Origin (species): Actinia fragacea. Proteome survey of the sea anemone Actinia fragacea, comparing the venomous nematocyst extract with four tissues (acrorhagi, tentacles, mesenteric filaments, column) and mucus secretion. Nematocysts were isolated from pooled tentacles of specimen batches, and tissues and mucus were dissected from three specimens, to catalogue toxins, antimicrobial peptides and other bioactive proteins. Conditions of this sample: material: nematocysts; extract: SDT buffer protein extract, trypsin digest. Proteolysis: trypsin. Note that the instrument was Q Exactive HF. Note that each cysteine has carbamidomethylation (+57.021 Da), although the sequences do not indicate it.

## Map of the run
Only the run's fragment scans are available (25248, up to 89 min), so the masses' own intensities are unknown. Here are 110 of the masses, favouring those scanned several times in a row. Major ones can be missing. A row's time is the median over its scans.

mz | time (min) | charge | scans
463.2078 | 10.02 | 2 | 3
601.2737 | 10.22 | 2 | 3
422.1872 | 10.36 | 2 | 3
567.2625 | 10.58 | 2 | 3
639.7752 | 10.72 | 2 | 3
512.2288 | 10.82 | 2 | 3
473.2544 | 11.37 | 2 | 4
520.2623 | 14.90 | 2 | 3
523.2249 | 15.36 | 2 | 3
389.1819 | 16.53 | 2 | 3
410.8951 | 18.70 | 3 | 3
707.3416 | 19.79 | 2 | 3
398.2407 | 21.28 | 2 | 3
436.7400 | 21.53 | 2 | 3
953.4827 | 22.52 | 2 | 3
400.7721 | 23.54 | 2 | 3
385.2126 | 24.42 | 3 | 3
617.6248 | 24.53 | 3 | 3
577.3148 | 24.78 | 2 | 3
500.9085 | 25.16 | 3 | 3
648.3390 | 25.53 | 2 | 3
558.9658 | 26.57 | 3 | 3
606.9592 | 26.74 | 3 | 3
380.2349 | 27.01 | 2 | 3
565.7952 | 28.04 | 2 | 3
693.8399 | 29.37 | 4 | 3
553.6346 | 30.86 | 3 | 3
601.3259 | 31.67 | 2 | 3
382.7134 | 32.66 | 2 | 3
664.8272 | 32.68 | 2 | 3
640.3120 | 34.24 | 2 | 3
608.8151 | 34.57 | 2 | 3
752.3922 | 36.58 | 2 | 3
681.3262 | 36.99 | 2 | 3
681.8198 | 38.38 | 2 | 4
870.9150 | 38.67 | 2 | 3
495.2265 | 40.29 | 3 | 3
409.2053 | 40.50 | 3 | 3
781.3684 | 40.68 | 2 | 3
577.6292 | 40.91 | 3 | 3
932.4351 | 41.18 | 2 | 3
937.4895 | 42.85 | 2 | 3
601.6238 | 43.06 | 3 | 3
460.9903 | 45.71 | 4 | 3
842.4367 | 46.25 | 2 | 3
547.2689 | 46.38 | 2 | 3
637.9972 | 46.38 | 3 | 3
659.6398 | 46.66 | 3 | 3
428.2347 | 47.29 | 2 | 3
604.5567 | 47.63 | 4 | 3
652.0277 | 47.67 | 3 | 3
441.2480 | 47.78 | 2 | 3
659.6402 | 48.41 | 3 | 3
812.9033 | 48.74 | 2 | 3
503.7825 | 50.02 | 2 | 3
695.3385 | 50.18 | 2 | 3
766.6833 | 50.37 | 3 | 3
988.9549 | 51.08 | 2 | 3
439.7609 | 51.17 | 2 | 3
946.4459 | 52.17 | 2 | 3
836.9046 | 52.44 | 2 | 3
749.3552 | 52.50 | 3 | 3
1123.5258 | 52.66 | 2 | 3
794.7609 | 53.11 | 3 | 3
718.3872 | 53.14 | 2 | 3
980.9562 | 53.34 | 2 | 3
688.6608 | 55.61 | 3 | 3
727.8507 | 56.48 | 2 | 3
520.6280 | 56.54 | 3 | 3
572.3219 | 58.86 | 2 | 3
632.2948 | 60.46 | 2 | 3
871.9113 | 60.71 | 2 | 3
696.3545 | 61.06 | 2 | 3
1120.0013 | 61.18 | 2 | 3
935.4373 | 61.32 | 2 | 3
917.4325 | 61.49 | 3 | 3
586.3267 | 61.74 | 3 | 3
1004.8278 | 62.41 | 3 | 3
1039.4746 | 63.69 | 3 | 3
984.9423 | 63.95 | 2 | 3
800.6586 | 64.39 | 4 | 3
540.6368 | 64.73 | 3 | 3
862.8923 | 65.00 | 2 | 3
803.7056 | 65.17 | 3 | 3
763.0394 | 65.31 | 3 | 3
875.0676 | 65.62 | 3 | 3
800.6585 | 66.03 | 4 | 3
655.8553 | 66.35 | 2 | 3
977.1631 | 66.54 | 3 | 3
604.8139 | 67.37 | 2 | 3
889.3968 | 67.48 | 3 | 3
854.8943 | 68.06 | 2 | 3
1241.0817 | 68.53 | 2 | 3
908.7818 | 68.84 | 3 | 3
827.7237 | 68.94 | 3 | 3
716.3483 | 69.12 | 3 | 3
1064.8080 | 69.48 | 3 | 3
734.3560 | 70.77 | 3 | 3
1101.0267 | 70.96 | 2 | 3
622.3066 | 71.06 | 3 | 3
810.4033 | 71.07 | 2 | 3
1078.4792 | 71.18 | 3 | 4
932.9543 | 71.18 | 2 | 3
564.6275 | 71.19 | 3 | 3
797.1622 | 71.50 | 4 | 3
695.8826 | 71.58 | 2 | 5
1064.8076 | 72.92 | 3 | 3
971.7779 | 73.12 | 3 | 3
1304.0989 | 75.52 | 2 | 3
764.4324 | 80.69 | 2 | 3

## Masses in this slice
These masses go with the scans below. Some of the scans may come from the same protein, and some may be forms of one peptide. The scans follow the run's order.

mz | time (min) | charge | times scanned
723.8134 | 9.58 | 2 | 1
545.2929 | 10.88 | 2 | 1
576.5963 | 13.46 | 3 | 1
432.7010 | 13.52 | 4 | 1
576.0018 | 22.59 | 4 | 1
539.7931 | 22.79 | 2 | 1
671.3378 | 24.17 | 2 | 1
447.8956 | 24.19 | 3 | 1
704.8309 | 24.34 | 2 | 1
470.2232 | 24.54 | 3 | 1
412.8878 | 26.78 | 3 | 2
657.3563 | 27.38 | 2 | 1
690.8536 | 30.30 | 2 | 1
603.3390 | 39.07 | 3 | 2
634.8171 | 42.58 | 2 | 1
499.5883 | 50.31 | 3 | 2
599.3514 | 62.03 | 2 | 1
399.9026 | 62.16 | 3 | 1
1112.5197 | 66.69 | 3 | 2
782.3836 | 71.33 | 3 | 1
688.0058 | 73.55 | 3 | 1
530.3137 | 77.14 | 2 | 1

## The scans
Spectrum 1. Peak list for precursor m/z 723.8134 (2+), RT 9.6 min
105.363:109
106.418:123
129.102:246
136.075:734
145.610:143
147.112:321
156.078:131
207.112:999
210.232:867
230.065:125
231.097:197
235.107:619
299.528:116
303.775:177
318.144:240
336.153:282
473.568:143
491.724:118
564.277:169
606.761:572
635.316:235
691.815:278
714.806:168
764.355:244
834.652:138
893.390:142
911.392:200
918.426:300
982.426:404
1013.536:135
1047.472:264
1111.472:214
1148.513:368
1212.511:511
Peak identities: none
Possible identities: no reliable match

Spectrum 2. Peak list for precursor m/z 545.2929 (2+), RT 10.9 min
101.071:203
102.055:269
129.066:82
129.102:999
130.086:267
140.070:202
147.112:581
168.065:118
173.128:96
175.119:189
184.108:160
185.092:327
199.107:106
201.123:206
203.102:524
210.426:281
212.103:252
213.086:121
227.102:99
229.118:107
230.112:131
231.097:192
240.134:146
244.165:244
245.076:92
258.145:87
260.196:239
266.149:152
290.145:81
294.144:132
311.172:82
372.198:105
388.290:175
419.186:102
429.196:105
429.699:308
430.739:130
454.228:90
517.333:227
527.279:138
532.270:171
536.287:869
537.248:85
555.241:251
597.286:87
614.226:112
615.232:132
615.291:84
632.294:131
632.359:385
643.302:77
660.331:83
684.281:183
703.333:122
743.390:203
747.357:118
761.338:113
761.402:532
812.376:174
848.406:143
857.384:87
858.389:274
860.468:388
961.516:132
Peak identities: {"129.102": "y1-H2O", "536.287": "precursor-H2O^2", "147.112": "y1", "761.402": "y6", "860.468": "y7", "632.359": "y5", "102.055": "immonium E", "130.086": "y1-NH3", "212.103": "b2-H2O", "555.241": "b5-H2O", "260.196": "y2", "517.333": "y4", "201.123": "internal TV", "743.390": "y6-H2O", "101.071": "a1", "684.281": "b6-H2O", "388.290": "y3", "812.376": "b7-H2O", "240.134": "internal EK-H2O", "961.516": "y8", "230.112": "b2", "430.739": "y7^2", "213.086": "b2-NH3", "229.118": "internal VE", "372.198": "y6-H2O^2", "173.128": "internal TV-CO", "245.076": "internal ED", "258.145": "internal EK", "311.172": "b3-H2O"}
Possible identities:
1) QTVEDEKLK - 99%

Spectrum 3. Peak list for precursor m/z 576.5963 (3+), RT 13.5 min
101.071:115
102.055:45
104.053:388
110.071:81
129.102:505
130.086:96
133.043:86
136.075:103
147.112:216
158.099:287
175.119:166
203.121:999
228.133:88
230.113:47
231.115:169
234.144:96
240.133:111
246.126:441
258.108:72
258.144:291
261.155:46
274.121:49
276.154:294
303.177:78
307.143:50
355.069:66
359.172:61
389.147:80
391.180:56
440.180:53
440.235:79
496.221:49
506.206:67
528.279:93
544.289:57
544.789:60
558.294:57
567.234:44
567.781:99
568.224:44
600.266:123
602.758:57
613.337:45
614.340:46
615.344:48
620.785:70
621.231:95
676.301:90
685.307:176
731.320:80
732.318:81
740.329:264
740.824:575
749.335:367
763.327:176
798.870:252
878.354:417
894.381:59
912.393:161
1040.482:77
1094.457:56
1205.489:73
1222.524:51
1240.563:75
Peak identities: {"203.121": "a2", "740.824": "y12-NH3^2", "129.102": "y1-H2O", "104.053": "immonium M", "749.335": "y6", "276.154": "y2", "258.144": "y2-H2O", "740.329": "y12-H2O^2", "798.870": "y13^2", "147.112": "y1", "685.307": "y11^2", "231.115": "b2", "912.393": "y7", "101.071": "immonium Q", "136.075": "immonium Y", "130.086": "y1-NH3", "621.231": "y5", "676.301": "y11-H2O^2", "228.133": "internal VQ", "731.320": "y6-H2O", "1040.482": "y8", "1240.563": "y10", "258.108": "internal QE", "620.785": "y10^2", "506.206": "y4", "359.172": "b3", "894.381": "y7-H2O", "391.180": "y3", "230.113": "internal QE-CO", "102.055": "immonium E"}
Possible identities:
1) MVQEAEKYKDDDEK - 99%

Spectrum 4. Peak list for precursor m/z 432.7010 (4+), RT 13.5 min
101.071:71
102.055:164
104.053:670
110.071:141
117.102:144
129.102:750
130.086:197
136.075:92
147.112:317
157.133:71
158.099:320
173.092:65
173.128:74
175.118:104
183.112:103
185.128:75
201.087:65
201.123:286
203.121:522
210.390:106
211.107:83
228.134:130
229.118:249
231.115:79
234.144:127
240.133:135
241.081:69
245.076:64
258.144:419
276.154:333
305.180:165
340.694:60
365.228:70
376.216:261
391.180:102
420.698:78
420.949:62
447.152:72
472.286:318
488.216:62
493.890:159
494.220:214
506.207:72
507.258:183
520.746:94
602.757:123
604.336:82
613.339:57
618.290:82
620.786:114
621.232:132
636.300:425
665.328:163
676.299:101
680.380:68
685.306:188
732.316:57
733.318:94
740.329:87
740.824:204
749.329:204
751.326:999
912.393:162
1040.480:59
The same neutral mass as scan 3, in a different charge state and at about the same time. The peaks in common include that scan's y3, y4, y5, y6, y7, y8, y10^2 and y11^2.
Peak identities: {"129.102": "y1-H2O", "104.053": "immonium M", "203.121": "a2", "258.144": "y2-H2O", "276.154": "y2", "147.112": "y1", "749.329": "y6", "740.824": "y12-NH3^2", "130.086": "y1-NH3", "685.306": "y11^2", "102.055": "immonium E", "912.393": "y7", "621.232": "y5", "620.786": "y10^2", "391.180": "y3", "676.299": "y11-H2O^2", "520.746": "y8^2", "136.075": "immonium Y", "740.329": "y12-H2O^2", "231.115": "b2", "506.207": "y4", "101.071": "immonium Q", "488.216": "b4", "1040.480": "y8"}
Possible identities:
1) MVQEAEKYKDDDEK - 99%

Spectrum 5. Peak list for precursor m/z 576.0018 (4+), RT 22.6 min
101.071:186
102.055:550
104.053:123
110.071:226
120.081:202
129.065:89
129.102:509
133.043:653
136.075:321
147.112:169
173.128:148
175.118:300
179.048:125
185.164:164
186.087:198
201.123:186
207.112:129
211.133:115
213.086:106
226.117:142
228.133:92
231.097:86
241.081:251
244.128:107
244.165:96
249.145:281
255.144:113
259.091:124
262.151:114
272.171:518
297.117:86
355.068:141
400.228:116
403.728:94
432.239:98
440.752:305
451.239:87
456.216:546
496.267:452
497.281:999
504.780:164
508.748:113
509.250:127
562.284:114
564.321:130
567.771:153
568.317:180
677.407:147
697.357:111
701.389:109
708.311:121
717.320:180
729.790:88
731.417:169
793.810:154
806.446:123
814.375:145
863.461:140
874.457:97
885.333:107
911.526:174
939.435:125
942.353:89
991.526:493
Peak identities: none
Possible identities: none found

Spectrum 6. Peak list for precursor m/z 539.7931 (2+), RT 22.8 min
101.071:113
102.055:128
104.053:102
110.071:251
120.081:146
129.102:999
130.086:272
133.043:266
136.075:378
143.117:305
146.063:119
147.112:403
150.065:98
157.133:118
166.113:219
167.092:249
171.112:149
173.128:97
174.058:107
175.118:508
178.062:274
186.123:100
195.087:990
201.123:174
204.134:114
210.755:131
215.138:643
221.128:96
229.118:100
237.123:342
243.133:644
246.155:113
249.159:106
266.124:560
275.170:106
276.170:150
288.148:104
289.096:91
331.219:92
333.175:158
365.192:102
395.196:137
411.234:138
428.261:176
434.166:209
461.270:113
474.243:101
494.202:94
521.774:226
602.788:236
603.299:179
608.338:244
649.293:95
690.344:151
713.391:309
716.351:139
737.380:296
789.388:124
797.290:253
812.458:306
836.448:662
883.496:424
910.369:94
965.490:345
Peak identities: {"129.102": "y1-H2O", "836.448": "y7", "243.133": "b2", "215.138": "a2", "147.112": "y1", "965.490": "y8", "737.380": "y6", "130.086": "y1-NH3", "608.338": "y5", "333.175": "y3", "120.081": "immonium F", "102.055": "immonium E", "461.270": "y4", "365.192": "b6-NH3^2", "474.243": "y8-H2O^2"}
Possible identities:
1) IEVEFKGEK - 99%

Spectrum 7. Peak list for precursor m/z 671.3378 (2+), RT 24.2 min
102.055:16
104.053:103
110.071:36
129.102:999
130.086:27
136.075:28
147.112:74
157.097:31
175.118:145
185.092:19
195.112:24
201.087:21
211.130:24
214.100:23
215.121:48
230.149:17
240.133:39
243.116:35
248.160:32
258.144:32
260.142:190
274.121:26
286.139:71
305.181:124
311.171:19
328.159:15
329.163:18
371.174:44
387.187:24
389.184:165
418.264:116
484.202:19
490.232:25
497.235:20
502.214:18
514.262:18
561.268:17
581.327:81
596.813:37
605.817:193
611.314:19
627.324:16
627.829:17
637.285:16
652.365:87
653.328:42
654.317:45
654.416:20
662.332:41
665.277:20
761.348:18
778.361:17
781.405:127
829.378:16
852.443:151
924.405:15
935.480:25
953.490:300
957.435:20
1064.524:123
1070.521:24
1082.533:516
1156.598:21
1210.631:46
Peak identities: {"129.102": "y1-H2O", "1082.533": "y10", "953.490": "y9", "605.817": "y11^2", "260.142": "b2", "389.184": "b3", "852.443": "y8", "781.405": "y7", "305.181": "y3", "1064.524": "y10-H2O", "418.264": "y4", "104.053": "immonium M", "652.365": "y6", "581.327": "y5", "147.112": "y1", "1210.631": "y11", "371.174": "b3-H2O", "662.332": "precursor-H2O^2", "240.133": "internal KE-H2O", "596.813": "y11-H2O^2", "243.116": "b2-NH3", "248.160": "y2", "258.144": "internal KE", "136.075": "immonium Y", "130.086": "y1-NH3", "935.480": "y9-H2O", "490.232": "b4", "201.087": "internal AE", "761.348": "b7", "561.268": "b5", "230.149": "y2-H2O", "102.055": "immonium E", "924.405": "b8"}
Possible identities:
1) MKETAEAYLGTK - 99%

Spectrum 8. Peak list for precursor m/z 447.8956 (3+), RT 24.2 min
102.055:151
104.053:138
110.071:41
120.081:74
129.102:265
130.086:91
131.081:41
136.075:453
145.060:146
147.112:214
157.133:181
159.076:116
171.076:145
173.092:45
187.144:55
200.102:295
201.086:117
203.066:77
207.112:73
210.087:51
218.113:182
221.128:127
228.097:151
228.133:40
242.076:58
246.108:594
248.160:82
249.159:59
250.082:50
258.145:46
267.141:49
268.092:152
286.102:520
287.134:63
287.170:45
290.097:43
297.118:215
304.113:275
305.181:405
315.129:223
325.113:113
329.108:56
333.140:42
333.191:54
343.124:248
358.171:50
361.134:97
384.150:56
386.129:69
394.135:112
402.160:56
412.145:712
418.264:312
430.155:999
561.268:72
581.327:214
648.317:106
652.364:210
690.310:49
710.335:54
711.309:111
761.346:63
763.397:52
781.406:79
Same neutral mass as scan 7, in a different charge state and at about the same time. Recurring here: that scan's b7, y1, y2, y3, y4, y5, y6 and y7.
Peak identities: {"136.075": "immonium Y", "305.181": "y3", "418.264": "y4", "129.102": "y1-H2O", "147.112": "y1", "581.327": "y5", "652.364": "y6", "102.055": "immonium E", "104.053": "immonium M", "130.086": "y1-NH3", "248.160": "y2", "781.406": "y7", "561.268": "b5", "761.346": "b7", "763.397": "y7-H2O", "690.310": "b6", "287.170": "y3-H2O"}
Possible identities:
1) MKETAEAYLGTK - 99%

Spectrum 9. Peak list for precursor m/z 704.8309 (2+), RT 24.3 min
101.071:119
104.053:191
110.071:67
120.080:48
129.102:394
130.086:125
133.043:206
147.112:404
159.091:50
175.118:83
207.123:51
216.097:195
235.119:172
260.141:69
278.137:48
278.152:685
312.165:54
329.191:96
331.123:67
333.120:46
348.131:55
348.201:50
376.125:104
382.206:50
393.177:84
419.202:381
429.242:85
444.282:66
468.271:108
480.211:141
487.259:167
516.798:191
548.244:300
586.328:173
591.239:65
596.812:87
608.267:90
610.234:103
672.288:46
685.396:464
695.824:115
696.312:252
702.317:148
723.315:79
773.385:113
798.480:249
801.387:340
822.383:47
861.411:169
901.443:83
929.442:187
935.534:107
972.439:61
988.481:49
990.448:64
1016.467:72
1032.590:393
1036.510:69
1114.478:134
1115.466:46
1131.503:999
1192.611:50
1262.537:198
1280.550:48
Peak identities: {"1131.503": "b10", "278.152": "y2", "147.112": "y1", "129.102": "y1-H2O", "419.202": "b3", "801.387": "b7", "548.244": "b4", "696.312": "precursor-NH3^2", "1262.537": "b11", "104.053": "immonium M", "929.442": "b8", "861.411": "y8", "702.317": "b6", "480.211": "y4", "1114.478": "b10-NH3", "130.086": "y1-NH3", "101.071": "immonium Q", "695.824": "precursor-H2O^2", "773.385": "a7", "608.267": "y5", "393.177": "y3", "901.443": "a8", "1016.467": "b9", "260.141": "y2-H2O", "331.123": "internal QSD", "591.239": "y5-NH3", "990.448": "y9", "972.439": "y9-H2O", "382.206": "internal PGVQ", "988.481": "a9", "120.080": "immonium F"}
Possible identities:
1) RFDEPGVQSDMK - 99%
Further peaks fit a co-eluting peptide: TNCPHIVVGTPGR (2+, m/z 704.36): y1 175.118, b2 216.097, y3 329.191, b3 376.125, y5 487.259, y6 586.328, b5 610.234, y7 685.396, y8 798.480, b7 822.383, y9 935.534, y10 1032.590, y11 1192.611

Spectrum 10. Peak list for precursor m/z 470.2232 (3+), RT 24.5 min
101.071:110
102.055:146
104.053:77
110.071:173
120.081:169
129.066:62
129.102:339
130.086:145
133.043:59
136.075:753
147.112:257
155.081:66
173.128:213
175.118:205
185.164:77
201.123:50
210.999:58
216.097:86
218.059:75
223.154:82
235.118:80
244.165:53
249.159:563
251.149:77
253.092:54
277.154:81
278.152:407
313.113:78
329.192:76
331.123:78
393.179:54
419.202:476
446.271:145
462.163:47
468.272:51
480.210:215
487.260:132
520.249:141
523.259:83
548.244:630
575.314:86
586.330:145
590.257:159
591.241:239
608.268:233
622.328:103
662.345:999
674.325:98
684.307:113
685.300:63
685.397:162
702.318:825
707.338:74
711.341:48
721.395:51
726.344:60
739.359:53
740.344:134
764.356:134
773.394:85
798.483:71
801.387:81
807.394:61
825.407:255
Same neutral mass as scan 9, at another charge and at about the same time. Recurring here: that scan's b4, b6, b7, y1, y2, y3, y4 and y5.
Peak identities: {"702.318": "b6", "548.244": "b4", "419.202": "b3", "278.152": "y2", "129.102": "y1-H2O", "147.112": "y1", "591.241": "y5-NH3", "608.268": "y5", "480.210": "y4", "120.081": "immonium F", "590.257": "y5-H2O", "102.055": "immonium E", "130.086": "y1-NH3", "520.249": "a4", "764.356": "y7", "684.307": "b6-H2O", "101.071": "immonium Q", "674.325": "a6", "773.394": "a7", "801.387": "b7", "331.123": "internal QSD", "313.113": "internal QSD-H2O", "104.053": "immonium M", "707.338": "y6", "393.179": "y3", "462.163": "internal QSDM"}
Possible identities:
1) RFDEPGVQSDMK - 99%
Further peaks fit a co-eluting peptide: LYSESLAR (2+, m/z 469.75): y1 175.118, b2 277.154, y4 446.271, y5 575.314, y6 662.345, y7 825.407

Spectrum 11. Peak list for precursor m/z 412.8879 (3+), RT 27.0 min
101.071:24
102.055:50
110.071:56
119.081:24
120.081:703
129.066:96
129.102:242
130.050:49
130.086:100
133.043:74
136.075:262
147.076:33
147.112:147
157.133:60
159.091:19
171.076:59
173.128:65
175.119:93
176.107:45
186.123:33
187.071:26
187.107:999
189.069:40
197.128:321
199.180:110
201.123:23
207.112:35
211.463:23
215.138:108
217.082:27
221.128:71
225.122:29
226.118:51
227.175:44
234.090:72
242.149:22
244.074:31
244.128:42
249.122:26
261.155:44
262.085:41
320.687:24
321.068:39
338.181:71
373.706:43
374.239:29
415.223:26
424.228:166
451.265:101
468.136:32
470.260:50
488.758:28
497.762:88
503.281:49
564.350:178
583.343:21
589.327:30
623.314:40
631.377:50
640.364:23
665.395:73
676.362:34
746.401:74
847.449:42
Peak identities: {"120.081": "immonium F", "129.102": "y1-H2O", "424.228": "y7^2", "147.112": "y1", "215.138": "a2", "130.086": "y1-NH3", "497.762": "y8^2", "746.401": "y6", "631.377": "y5", "102.055": "a1", "503.281": "y4", "261.155": "y2", "373.706": "y6^2", "847.449": "y7", "244.128": "y2-NH3", "225.122": "b2-H2O", "374.239": "y3", "415.223": "y7-H2O^2"}
Possible identities:
1) EIFTDKELNK - 99%

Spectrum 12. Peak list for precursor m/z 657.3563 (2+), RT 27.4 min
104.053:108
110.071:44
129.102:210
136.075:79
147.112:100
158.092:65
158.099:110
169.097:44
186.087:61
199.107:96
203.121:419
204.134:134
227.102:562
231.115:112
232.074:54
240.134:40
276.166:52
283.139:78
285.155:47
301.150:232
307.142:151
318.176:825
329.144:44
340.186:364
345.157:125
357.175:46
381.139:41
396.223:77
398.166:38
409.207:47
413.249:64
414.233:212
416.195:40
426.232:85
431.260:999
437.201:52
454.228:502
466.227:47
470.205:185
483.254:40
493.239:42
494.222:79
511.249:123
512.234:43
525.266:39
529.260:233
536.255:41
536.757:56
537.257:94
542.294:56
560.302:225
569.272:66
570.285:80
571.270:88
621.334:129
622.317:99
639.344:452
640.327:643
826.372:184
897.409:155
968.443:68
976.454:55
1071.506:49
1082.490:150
Peak identities: none
Possible identities: no confident match
A peptide near this m/z would explain some peaks: MVNAAGEAVYCK (2+, m/z 656.80): y1 147.112, b2 231.115, y2 307.142, b3 345.157, b4 416.195, y3 470.205, y4 569.272, y7 826.372, y8 897.409, y10 1082.490

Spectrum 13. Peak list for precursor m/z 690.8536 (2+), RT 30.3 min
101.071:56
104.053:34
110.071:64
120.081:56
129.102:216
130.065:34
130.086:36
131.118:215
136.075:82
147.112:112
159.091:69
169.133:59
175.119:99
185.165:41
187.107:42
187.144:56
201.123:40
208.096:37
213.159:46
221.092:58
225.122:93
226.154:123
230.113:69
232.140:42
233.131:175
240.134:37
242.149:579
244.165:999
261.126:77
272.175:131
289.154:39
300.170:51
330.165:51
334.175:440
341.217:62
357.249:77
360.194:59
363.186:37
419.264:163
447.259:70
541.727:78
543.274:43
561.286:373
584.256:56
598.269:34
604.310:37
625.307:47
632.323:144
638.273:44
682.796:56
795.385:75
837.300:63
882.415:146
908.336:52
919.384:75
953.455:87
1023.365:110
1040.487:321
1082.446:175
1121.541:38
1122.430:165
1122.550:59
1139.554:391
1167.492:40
Peak identities: {"242.149": "b2", "1139.554": "y11", "561.286": "y5", "1040.487": "y10", "129.102": "y1-H2O", "882.415": "y8", "632.323": "y6", "147.112": "y1", "225.122": "b2-NH3", "953.455": "y9", "136.075": "immonium Y", "795.385": "y7", "341.217": "b3", "101.071": "immonium Q", "625.307": "y12-H2O^2", "543.274": "y5-H2O", "1121.541": "y11-H2O", "363.186": "y3", "130.086": "y1-NH3"}
Possible identities:
1) IQVSASYAPTSEK - 99%

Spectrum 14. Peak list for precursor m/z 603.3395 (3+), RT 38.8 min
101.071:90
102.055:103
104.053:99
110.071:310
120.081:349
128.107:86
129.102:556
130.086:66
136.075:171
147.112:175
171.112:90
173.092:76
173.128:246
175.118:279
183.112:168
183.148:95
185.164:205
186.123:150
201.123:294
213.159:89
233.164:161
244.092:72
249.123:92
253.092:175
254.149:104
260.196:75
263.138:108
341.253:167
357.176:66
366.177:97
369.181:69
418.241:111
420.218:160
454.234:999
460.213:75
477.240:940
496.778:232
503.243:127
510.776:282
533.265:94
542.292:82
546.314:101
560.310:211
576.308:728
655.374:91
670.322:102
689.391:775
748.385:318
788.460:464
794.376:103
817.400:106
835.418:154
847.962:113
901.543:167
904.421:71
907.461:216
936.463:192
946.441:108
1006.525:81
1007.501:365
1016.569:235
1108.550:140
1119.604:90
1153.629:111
Peak identities: {"454.234": "b8^2", "477.240": "y5", "689.391": "y7", "576.308": "y6", "788.460": "y8", "110.071": "immonium H", "510.776": "b9^2", "175.118": "y1", "1016.569": "y10", "907.461": "b8", "560.310": "b10^2", "185.164": "internal IV-CO", "253.092": "internal HD", "901.543": "y9", "420.218": "y4", "186.123": "internal GK", "847.962": "y16^2", "1153.629": "y11", "263.138": "b5-NH3^2", "102.055": "immonium E", "366.177": "internal IHD", "655.374": "b6", "1119.604": "b10", "171.112": "b2", "213.159": "internal IV", "542.292": "b5", "460.213": "y5-NH3", "244.092": "internal NE", "357.176": "internal NEI"}
Possible identities:
1) LGKNEIHDIVLVGGSTR - 99%

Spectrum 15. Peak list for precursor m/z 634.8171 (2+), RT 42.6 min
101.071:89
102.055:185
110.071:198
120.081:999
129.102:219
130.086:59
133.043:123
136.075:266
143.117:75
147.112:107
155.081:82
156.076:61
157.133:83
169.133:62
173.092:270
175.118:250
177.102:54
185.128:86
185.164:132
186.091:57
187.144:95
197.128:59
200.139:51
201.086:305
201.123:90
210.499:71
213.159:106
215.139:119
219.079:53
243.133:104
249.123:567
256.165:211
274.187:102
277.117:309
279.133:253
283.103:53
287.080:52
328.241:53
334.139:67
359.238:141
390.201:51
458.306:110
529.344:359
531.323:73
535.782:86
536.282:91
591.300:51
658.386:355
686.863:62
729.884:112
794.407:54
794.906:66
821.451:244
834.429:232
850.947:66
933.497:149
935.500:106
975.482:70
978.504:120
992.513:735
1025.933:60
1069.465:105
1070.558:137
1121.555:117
Peak identities: {"120.081": "immonium F", "992.513": "y9", "249.123": "a2", "529.344": "y5", "658.386": "y6", "277.117": "b2", "136.075": "immonium Y", "175.118": "y1", "821.451": "y7", "102.055": "immonium E", "359.238": "y3", "1121.555": "y10", "458.306": "y4", "935.500": "y8", "185.128": "internal AL", "157.133": "internal AL-CO", "975.482": "y9-NH3", "334.139": "b3"}
Possible identities:
1) FEGNYEAVALR - 99%
Further peaks fit a co-eluting peptide: AELEFLQHVSTDKEVR (3+, m/z 634.33): b2 201.086, y2 274.187, y4 531.323, y7 834.429, y8 933.497, y9 1070.558

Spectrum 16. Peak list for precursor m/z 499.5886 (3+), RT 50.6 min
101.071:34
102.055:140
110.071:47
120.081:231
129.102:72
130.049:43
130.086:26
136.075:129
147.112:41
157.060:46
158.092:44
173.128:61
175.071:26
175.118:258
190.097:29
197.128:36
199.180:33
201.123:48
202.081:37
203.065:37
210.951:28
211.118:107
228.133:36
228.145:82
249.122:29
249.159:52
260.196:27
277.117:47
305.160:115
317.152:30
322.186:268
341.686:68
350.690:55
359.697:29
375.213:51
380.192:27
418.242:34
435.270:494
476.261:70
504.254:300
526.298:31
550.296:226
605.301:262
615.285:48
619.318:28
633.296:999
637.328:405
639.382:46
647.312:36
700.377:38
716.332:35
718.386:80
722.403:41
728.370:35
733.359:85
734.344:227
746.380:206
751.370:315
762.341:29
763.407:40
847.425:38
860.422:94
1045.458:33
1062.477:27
Peak identities: {"633.296": "b5", "435.270": "y3", "637.328": "y5", "751.370": "y6", "504.254": "b4", "322.186": "y2", "605.301": "a5", "175.118": "y1", "120.081": "immonium F", "734.344": "y6-NH3", "550.296": "y4", "746.380": "b6", "102.055": "immonium E", "305.160": "y2-NH3", "211.118": "b2-NH3", "860.422": "b7", "733.359": "y6-H2O", "228.145": "b2", "718.386": "a6", "476.261": "a4", "375.213": "b3", "615.285": "b5-H2O", "277.117": "internal FE", "158.092": "y1-NH3", "847.425": "y7-NH3", "203.065": "internal SD", "202.081": "internal NS", "228.133": "internal LN", "728.370": "b6-H2O", "418.242": "y3-NH3", "1045.458": "b9-NH3", "317.152": "b5^2", "249.122": "internal FE-CO", "619.318": "y5-H2O", "1062.477": "b9", "175.071": "internal SD-CO"}
Possible identities:
1) ARFEELNSDLFR - 99%

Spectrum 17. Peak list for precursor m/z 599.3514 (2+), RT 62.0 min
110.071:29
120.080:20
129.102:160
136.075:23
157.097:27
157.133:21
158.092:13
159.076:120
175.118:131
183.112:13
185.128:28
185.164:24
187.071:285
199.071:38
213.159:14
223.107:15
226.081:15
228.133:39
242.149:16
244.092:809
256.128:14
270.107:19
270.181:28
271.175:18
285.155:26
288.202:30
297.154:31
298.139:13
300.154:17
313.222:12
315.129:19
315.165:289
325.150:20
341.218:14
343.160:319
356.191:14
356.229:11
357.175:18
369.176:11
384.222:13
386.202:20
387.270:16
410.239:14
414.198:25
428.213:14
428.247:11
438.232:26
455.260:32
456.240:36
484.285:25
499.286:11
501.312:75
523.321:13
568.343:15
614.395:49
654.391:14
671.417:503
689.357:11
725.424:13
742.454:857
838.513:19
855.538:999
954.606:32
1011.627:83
Peak identities: {"855.538": "y8", "742.454": "y7", "244.092": "b3", "671.417": "y6", "343.160": "b4", "315.165": "a4", "187.071": "b2", "129.102": "internal GV-CO", "175.118": "y1", "159.076": "a2", "1011.627": "y10", "501.312": "y4", "614.395": "y5", "228.133": "internal IN", "456.240": "b5", "954.606": "y9", "288.202": "y2", "185.128": "internal IA", "270.181": "internal GVI", "157.097": "internal GV", "438.232": "b5-H2O", "285.155": "internal GIN", "484.285": "y4-NH3", "185.164": "internal VI-CO", "157.133": "internal IA-CO", "325.150": "b4-H2O", "838.513": "y8-NH3", "271.175": "y2-NH3", "242.149": "internal IAG", "387.270": "y3", "226.081": "b3-H2O", "356.191": "internal AGIN", "341.218": "internal AGVI", "654.391": "y6-NH3", "213.159": "internal VI", "725.424": "y7-NH3", "384.222": "internal GINV", "158.092": "y1-NH3", "428.247": "a5"}
Possible identities:
1) DAGVIAGINVLR - 99%

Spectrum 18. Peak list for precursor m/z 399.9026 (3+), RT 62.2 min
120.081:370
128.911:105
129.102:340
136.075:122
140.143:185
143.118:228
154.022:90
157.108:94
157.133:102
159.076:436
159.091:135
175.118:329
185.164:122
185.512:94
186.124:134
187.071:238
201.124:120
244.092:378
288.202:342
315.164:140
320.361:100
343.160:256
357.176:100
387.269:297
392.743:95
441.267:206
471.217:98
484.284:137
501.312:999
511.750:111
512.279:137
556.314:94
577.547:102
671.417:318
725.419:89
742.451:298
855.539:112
Same neutral mass as scan 17, in a different charge state and at about the same time. Recurring here: scan 17's b4, y1, y2, y3, y4, y6, y7 and y8.
Peak identities: {"501.312": "y4", "159.076": "a2", "244.092": "b3", "288.202": "y2", "175.118": "y1", "671.417": "y6", "742.451": "y7", "387.269": "y3", "343.160": "b4", "187.071": "b2", "315.164": "a4", "484.284": "y4-NH3", "855.539": "y8", "157.108": "y1-H2O"}
Possible identities:
1) DAGVIAGINVLR - 99%

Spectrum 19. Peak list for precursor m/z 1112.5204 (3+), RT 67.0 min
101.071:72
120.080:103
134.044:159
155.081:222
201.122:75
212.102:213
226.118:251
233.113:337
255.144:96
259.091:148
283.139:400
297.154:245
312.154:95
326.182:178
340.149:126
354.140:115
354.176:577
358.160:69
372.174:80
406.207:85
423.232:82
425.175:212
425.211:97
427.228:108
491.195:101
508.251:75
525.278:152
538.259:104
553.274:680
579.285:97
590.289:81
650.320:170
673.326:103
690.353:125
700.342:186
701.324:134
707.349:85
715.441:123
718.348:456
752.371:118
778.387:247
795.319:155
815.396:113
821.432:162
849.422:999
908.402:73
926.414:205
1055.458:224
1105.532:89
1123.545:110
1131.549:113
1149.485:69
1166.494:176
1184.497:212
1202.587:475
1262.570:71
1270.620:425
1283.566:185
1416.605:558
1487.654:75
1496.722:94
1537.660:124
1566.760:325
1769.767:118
Peak identities: {"553.274": "internal PPPGGF", "354.176": "internal PGGAA", "1416.605": "y15", "718.348": "b8", "1270.620": "b14", "283.139": "internal GGAP", "233.113": "y2", "1566.760": "b18", "226.118": "internal GAP", "297.154": "internal PGAA", "212.102": "internal PGG", "700.342": "b8-H2O", "134.044": "y1", "701.324": "b8-NH3", "340.149": "internal EEV-H2O", "690.353": "a8", "1769.767": "y20", "815.396": "b9", "1123.545": "b13", "120.080": "immonium F", "491.195": "y4", "1105.532": "b13-H2O", "406.207": "internal PPPGG", "590.289": "b6", "372.174": "internal IEE", "1487.654": "y16", "101.071": "immonium Q", "358.160": "internal EEV"}
Possible identities:
1) LYQGAGGAPPPGGFPGAAPGGAAPGDGGSSGPTIEEVD - 90%

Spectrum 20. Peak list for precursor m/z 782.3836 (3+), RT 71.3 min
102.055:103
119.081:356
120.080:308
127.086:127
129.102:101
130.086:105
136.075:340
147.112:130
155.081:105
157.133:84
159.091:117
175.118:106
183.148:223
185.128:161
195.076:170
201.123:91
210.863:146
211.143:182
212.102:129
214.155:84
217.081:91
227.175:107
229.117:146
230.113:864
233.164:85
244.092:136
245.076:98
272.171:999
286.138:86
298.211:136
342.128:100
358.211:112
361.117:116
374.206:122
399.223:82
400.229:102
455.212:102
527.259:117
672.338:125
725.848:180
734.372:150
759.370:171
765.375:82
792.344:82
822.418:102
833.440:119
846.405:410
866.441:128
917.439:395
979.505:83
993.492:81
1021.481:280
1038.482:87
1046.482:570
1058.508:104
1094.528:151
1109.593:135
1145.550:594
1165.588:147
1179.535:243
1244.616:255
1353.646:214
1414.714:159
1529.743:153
Peak identities: {"230.113": "b2", "1145.550": "y11", "1046.482": "y10", "846.405": "y8", "917.439": "y9", "1244.616": "y12", "759.370": "y7", "1414.714": "y14", "1529.743": "y15", "212.102": "b2-H2O", "672.338": "y6", "361.117": "internal MND", "175.118": "y1", "1058.508": "y20^2", "102.055": "immonium E", "286.138": "internal LDG", "399.223": "internal LLDG", "765.375": "y15^2"}
Possible identities:
1) TQMNDLLDGLVVEASSGTHTTR - 99%
Further peaks fit a co-eluting peptide: GGPPFAFVEFEDPR (2+, m/z 782.88): y2 272.171, b6 527.259, y6 792.344, y8 1038.482, y11 1353.646

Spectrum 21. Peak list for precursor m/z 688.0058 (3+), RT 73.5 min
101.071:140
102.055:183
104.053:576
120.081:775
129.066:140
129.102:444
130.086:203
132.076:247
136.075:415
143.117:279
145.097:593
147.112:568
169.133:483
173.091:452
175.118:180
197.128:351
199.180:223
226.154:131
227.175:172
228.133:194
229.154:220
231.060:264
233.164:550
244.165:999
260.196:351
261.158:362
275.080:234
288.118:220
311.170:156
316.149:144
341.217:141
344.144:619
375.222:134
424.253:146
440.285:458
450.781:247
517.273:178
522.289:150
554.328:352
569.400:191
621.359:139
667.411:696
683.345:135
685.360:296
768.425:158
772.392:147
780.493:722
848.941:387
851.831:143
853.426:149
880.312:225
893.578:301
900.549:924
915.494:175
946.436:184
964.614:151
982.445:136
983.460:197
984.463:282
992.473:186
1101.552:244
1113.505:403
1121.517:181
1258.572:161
Peak identities: {"244.165": "y2", "780.493": "y7", "667.411": "y6", "145.097": "a2", "104.053": "immonium M", "147.112": "y1", "440.285": "y4", "173.091": "b2", "129.102": "y1-H2O", "554.328": "y5", "893.578": "y8", "880.312": "b8", "288.118": "b3", "130.086": "y1-NH3", "102.055": "immonium E", "311.170": "internal NPV", "964.614": "y9", "424.253": "internal INPV", "341.217": "internal IIN", "226.154": "y2-H2O"}
Possible identities:
1) TADMNSMEMSALIINPVPK - 99%

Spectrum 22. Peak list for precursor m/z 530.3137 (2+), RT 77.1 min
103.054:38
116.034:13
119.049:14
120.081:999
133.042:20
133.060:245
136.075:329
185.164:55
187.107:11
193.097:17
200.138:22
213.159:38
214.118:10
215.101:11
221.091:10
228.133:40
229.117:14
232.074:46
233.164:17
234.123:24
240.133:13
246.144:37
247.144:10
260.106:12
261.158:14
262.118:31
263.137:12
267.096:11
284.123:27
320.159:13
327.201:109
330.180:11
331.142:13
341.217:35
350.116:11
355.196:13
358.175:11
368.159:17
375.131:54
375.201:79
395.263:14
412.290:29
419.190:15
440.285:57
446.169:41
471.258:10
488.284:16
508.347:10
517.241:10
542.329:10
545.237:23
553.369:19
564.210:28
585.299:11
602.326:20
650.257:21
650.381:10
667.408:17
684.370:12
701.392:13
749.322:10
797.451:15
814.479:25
Peak identities: {"120.081": "immonium F", "133.060": "y1", "327.201": "b3", "375.201": "y3-H2O", "440.285": "b4", "185.164": "a2", "228.133": "y2-H2O", "213.159": "b2", "246.144": "y2", "341.217": "internal NLI", "262.118": "internal NF", "412.290": "a4", "814.479": "b7", "234.123": "internal NF-CO", "553.369": "b5", "667.408": "b6", "233.164": "internal FL-CO", "488.284": "internal LINF", "797.451": "b7-NH3", "261.158": "internal FL", "229.117": "y2-NH3", "116.034": "y1-NH3", "650.381": "b6-NH3", "214.118": "internal VN"}
Possible identities:
1) LVNLINFLN - 95%

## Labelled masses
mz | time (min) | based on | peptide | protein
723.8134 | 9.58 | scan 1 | not assigned | -
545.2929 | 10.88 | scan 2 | QTVEDEKLK | Heat shock cognate 71 kDa protein (A0A6P8HFH9)
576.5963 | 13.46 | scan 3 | MVQEAEKYKDDDEK | Heat shock cognate 71 kDa protein (A0A6P8HFH9)
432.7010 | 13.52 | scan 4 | MVQEAEKYKDDDEK | Heat shock cognate 71 kDa protein (A0A6P8HFH9)
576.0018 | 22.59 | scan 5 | not assigned | -
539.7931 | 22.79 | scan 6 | IEVEFKGEK | Heat shock cognate 71 kDa protein (A0A6P8HFH9)
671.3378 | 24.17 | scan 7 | MKETAEAYLGTK | Heat shock cognate 71 kDa protein (A0A6P8HFH9)
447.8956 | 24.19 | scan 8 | MKETAEAYLGTK | Heat shock cognate 71 kDa protein (A0A6P8HFH9)
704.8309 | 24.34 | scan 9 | RFDEPGVQSDMK | a variant or close relative of Heat shock cognate 71 kDa protein (A0A6P8HFH9)
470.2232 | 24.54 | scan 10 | RFDEPGVQSDMK | a variant or close relative of Heat shock cognate 71 kDa protein (A0A6P8HFH9)
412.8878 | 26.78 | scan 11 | EIFTDKELNK | Heat shock cognate 71 kDa protein (A0A6P8HFH9)
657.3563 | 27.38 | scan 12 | not assigned | -
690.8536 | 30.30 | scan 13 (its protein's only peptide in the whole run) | IQVSASYAPTSEK | Synaptotagmin-16-like isoform X1 (A0A6P8J1P5) (rests on one peptide)
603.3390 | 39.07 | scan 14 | LGKNEIHDIVLVGGSTR | Heat shock cognate 71 kDa protein (A0A6P8HFH9)
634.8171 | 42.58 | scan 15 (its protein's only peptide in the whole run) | FEGNYEAVALR | alpha-1,2-Mannosidase (A0A6P8HNY5) (rests on one peptide)
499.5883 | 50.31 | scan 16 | ARFEELNSDLFR | Heat shock cognate 71 kDa protein (A0A6P8HFH9)
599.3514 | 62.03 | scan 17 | DAGVIAGINVLR | Heat shock cognate 71 kDa protein (A0A6P8HFH9)
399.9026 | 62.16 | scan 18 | DAGVIAGINVLR | Heat shock cognate 71 kDa protein (A0A6P8HFH9)
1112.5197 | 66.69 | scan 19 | LYQGAGGAPPPGGFPGAAPGGAAPGDGGSSGPTIEEVD | Heat shock cognate 71 kDa protein (A0A6P8HFH9)
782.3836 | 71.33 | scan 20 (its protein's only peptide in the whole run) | TQMNDLLDGLVVEASSGTHTTR | Myc box-dependent-interacting protein 1-like (A0A6P8IHH7) (rests on one peptide)
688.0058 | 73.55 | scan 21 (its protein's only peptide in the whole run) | TADMNSMEMSALIINPVPK | Uncharacterized protein LOC116295440 (A0A6P8HRU5) (rests on one peptide)
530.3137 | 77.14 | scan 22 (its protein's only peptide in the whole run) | LVNLINFLN | Uncharacterized protein LOC116292472 (A0A6P8HSK1) (rests on one peptide)

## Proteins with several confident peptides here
- Scans 2, 3, 4, 6, 7, 8, 9, 10, 11, 14, 16, 17, 18 and 19: 10 peptides of Heat shock cognate 71 kDa protein (LOC116288647, A0A6P8HFH9, Actinia tenebrosa) or of its close relatives.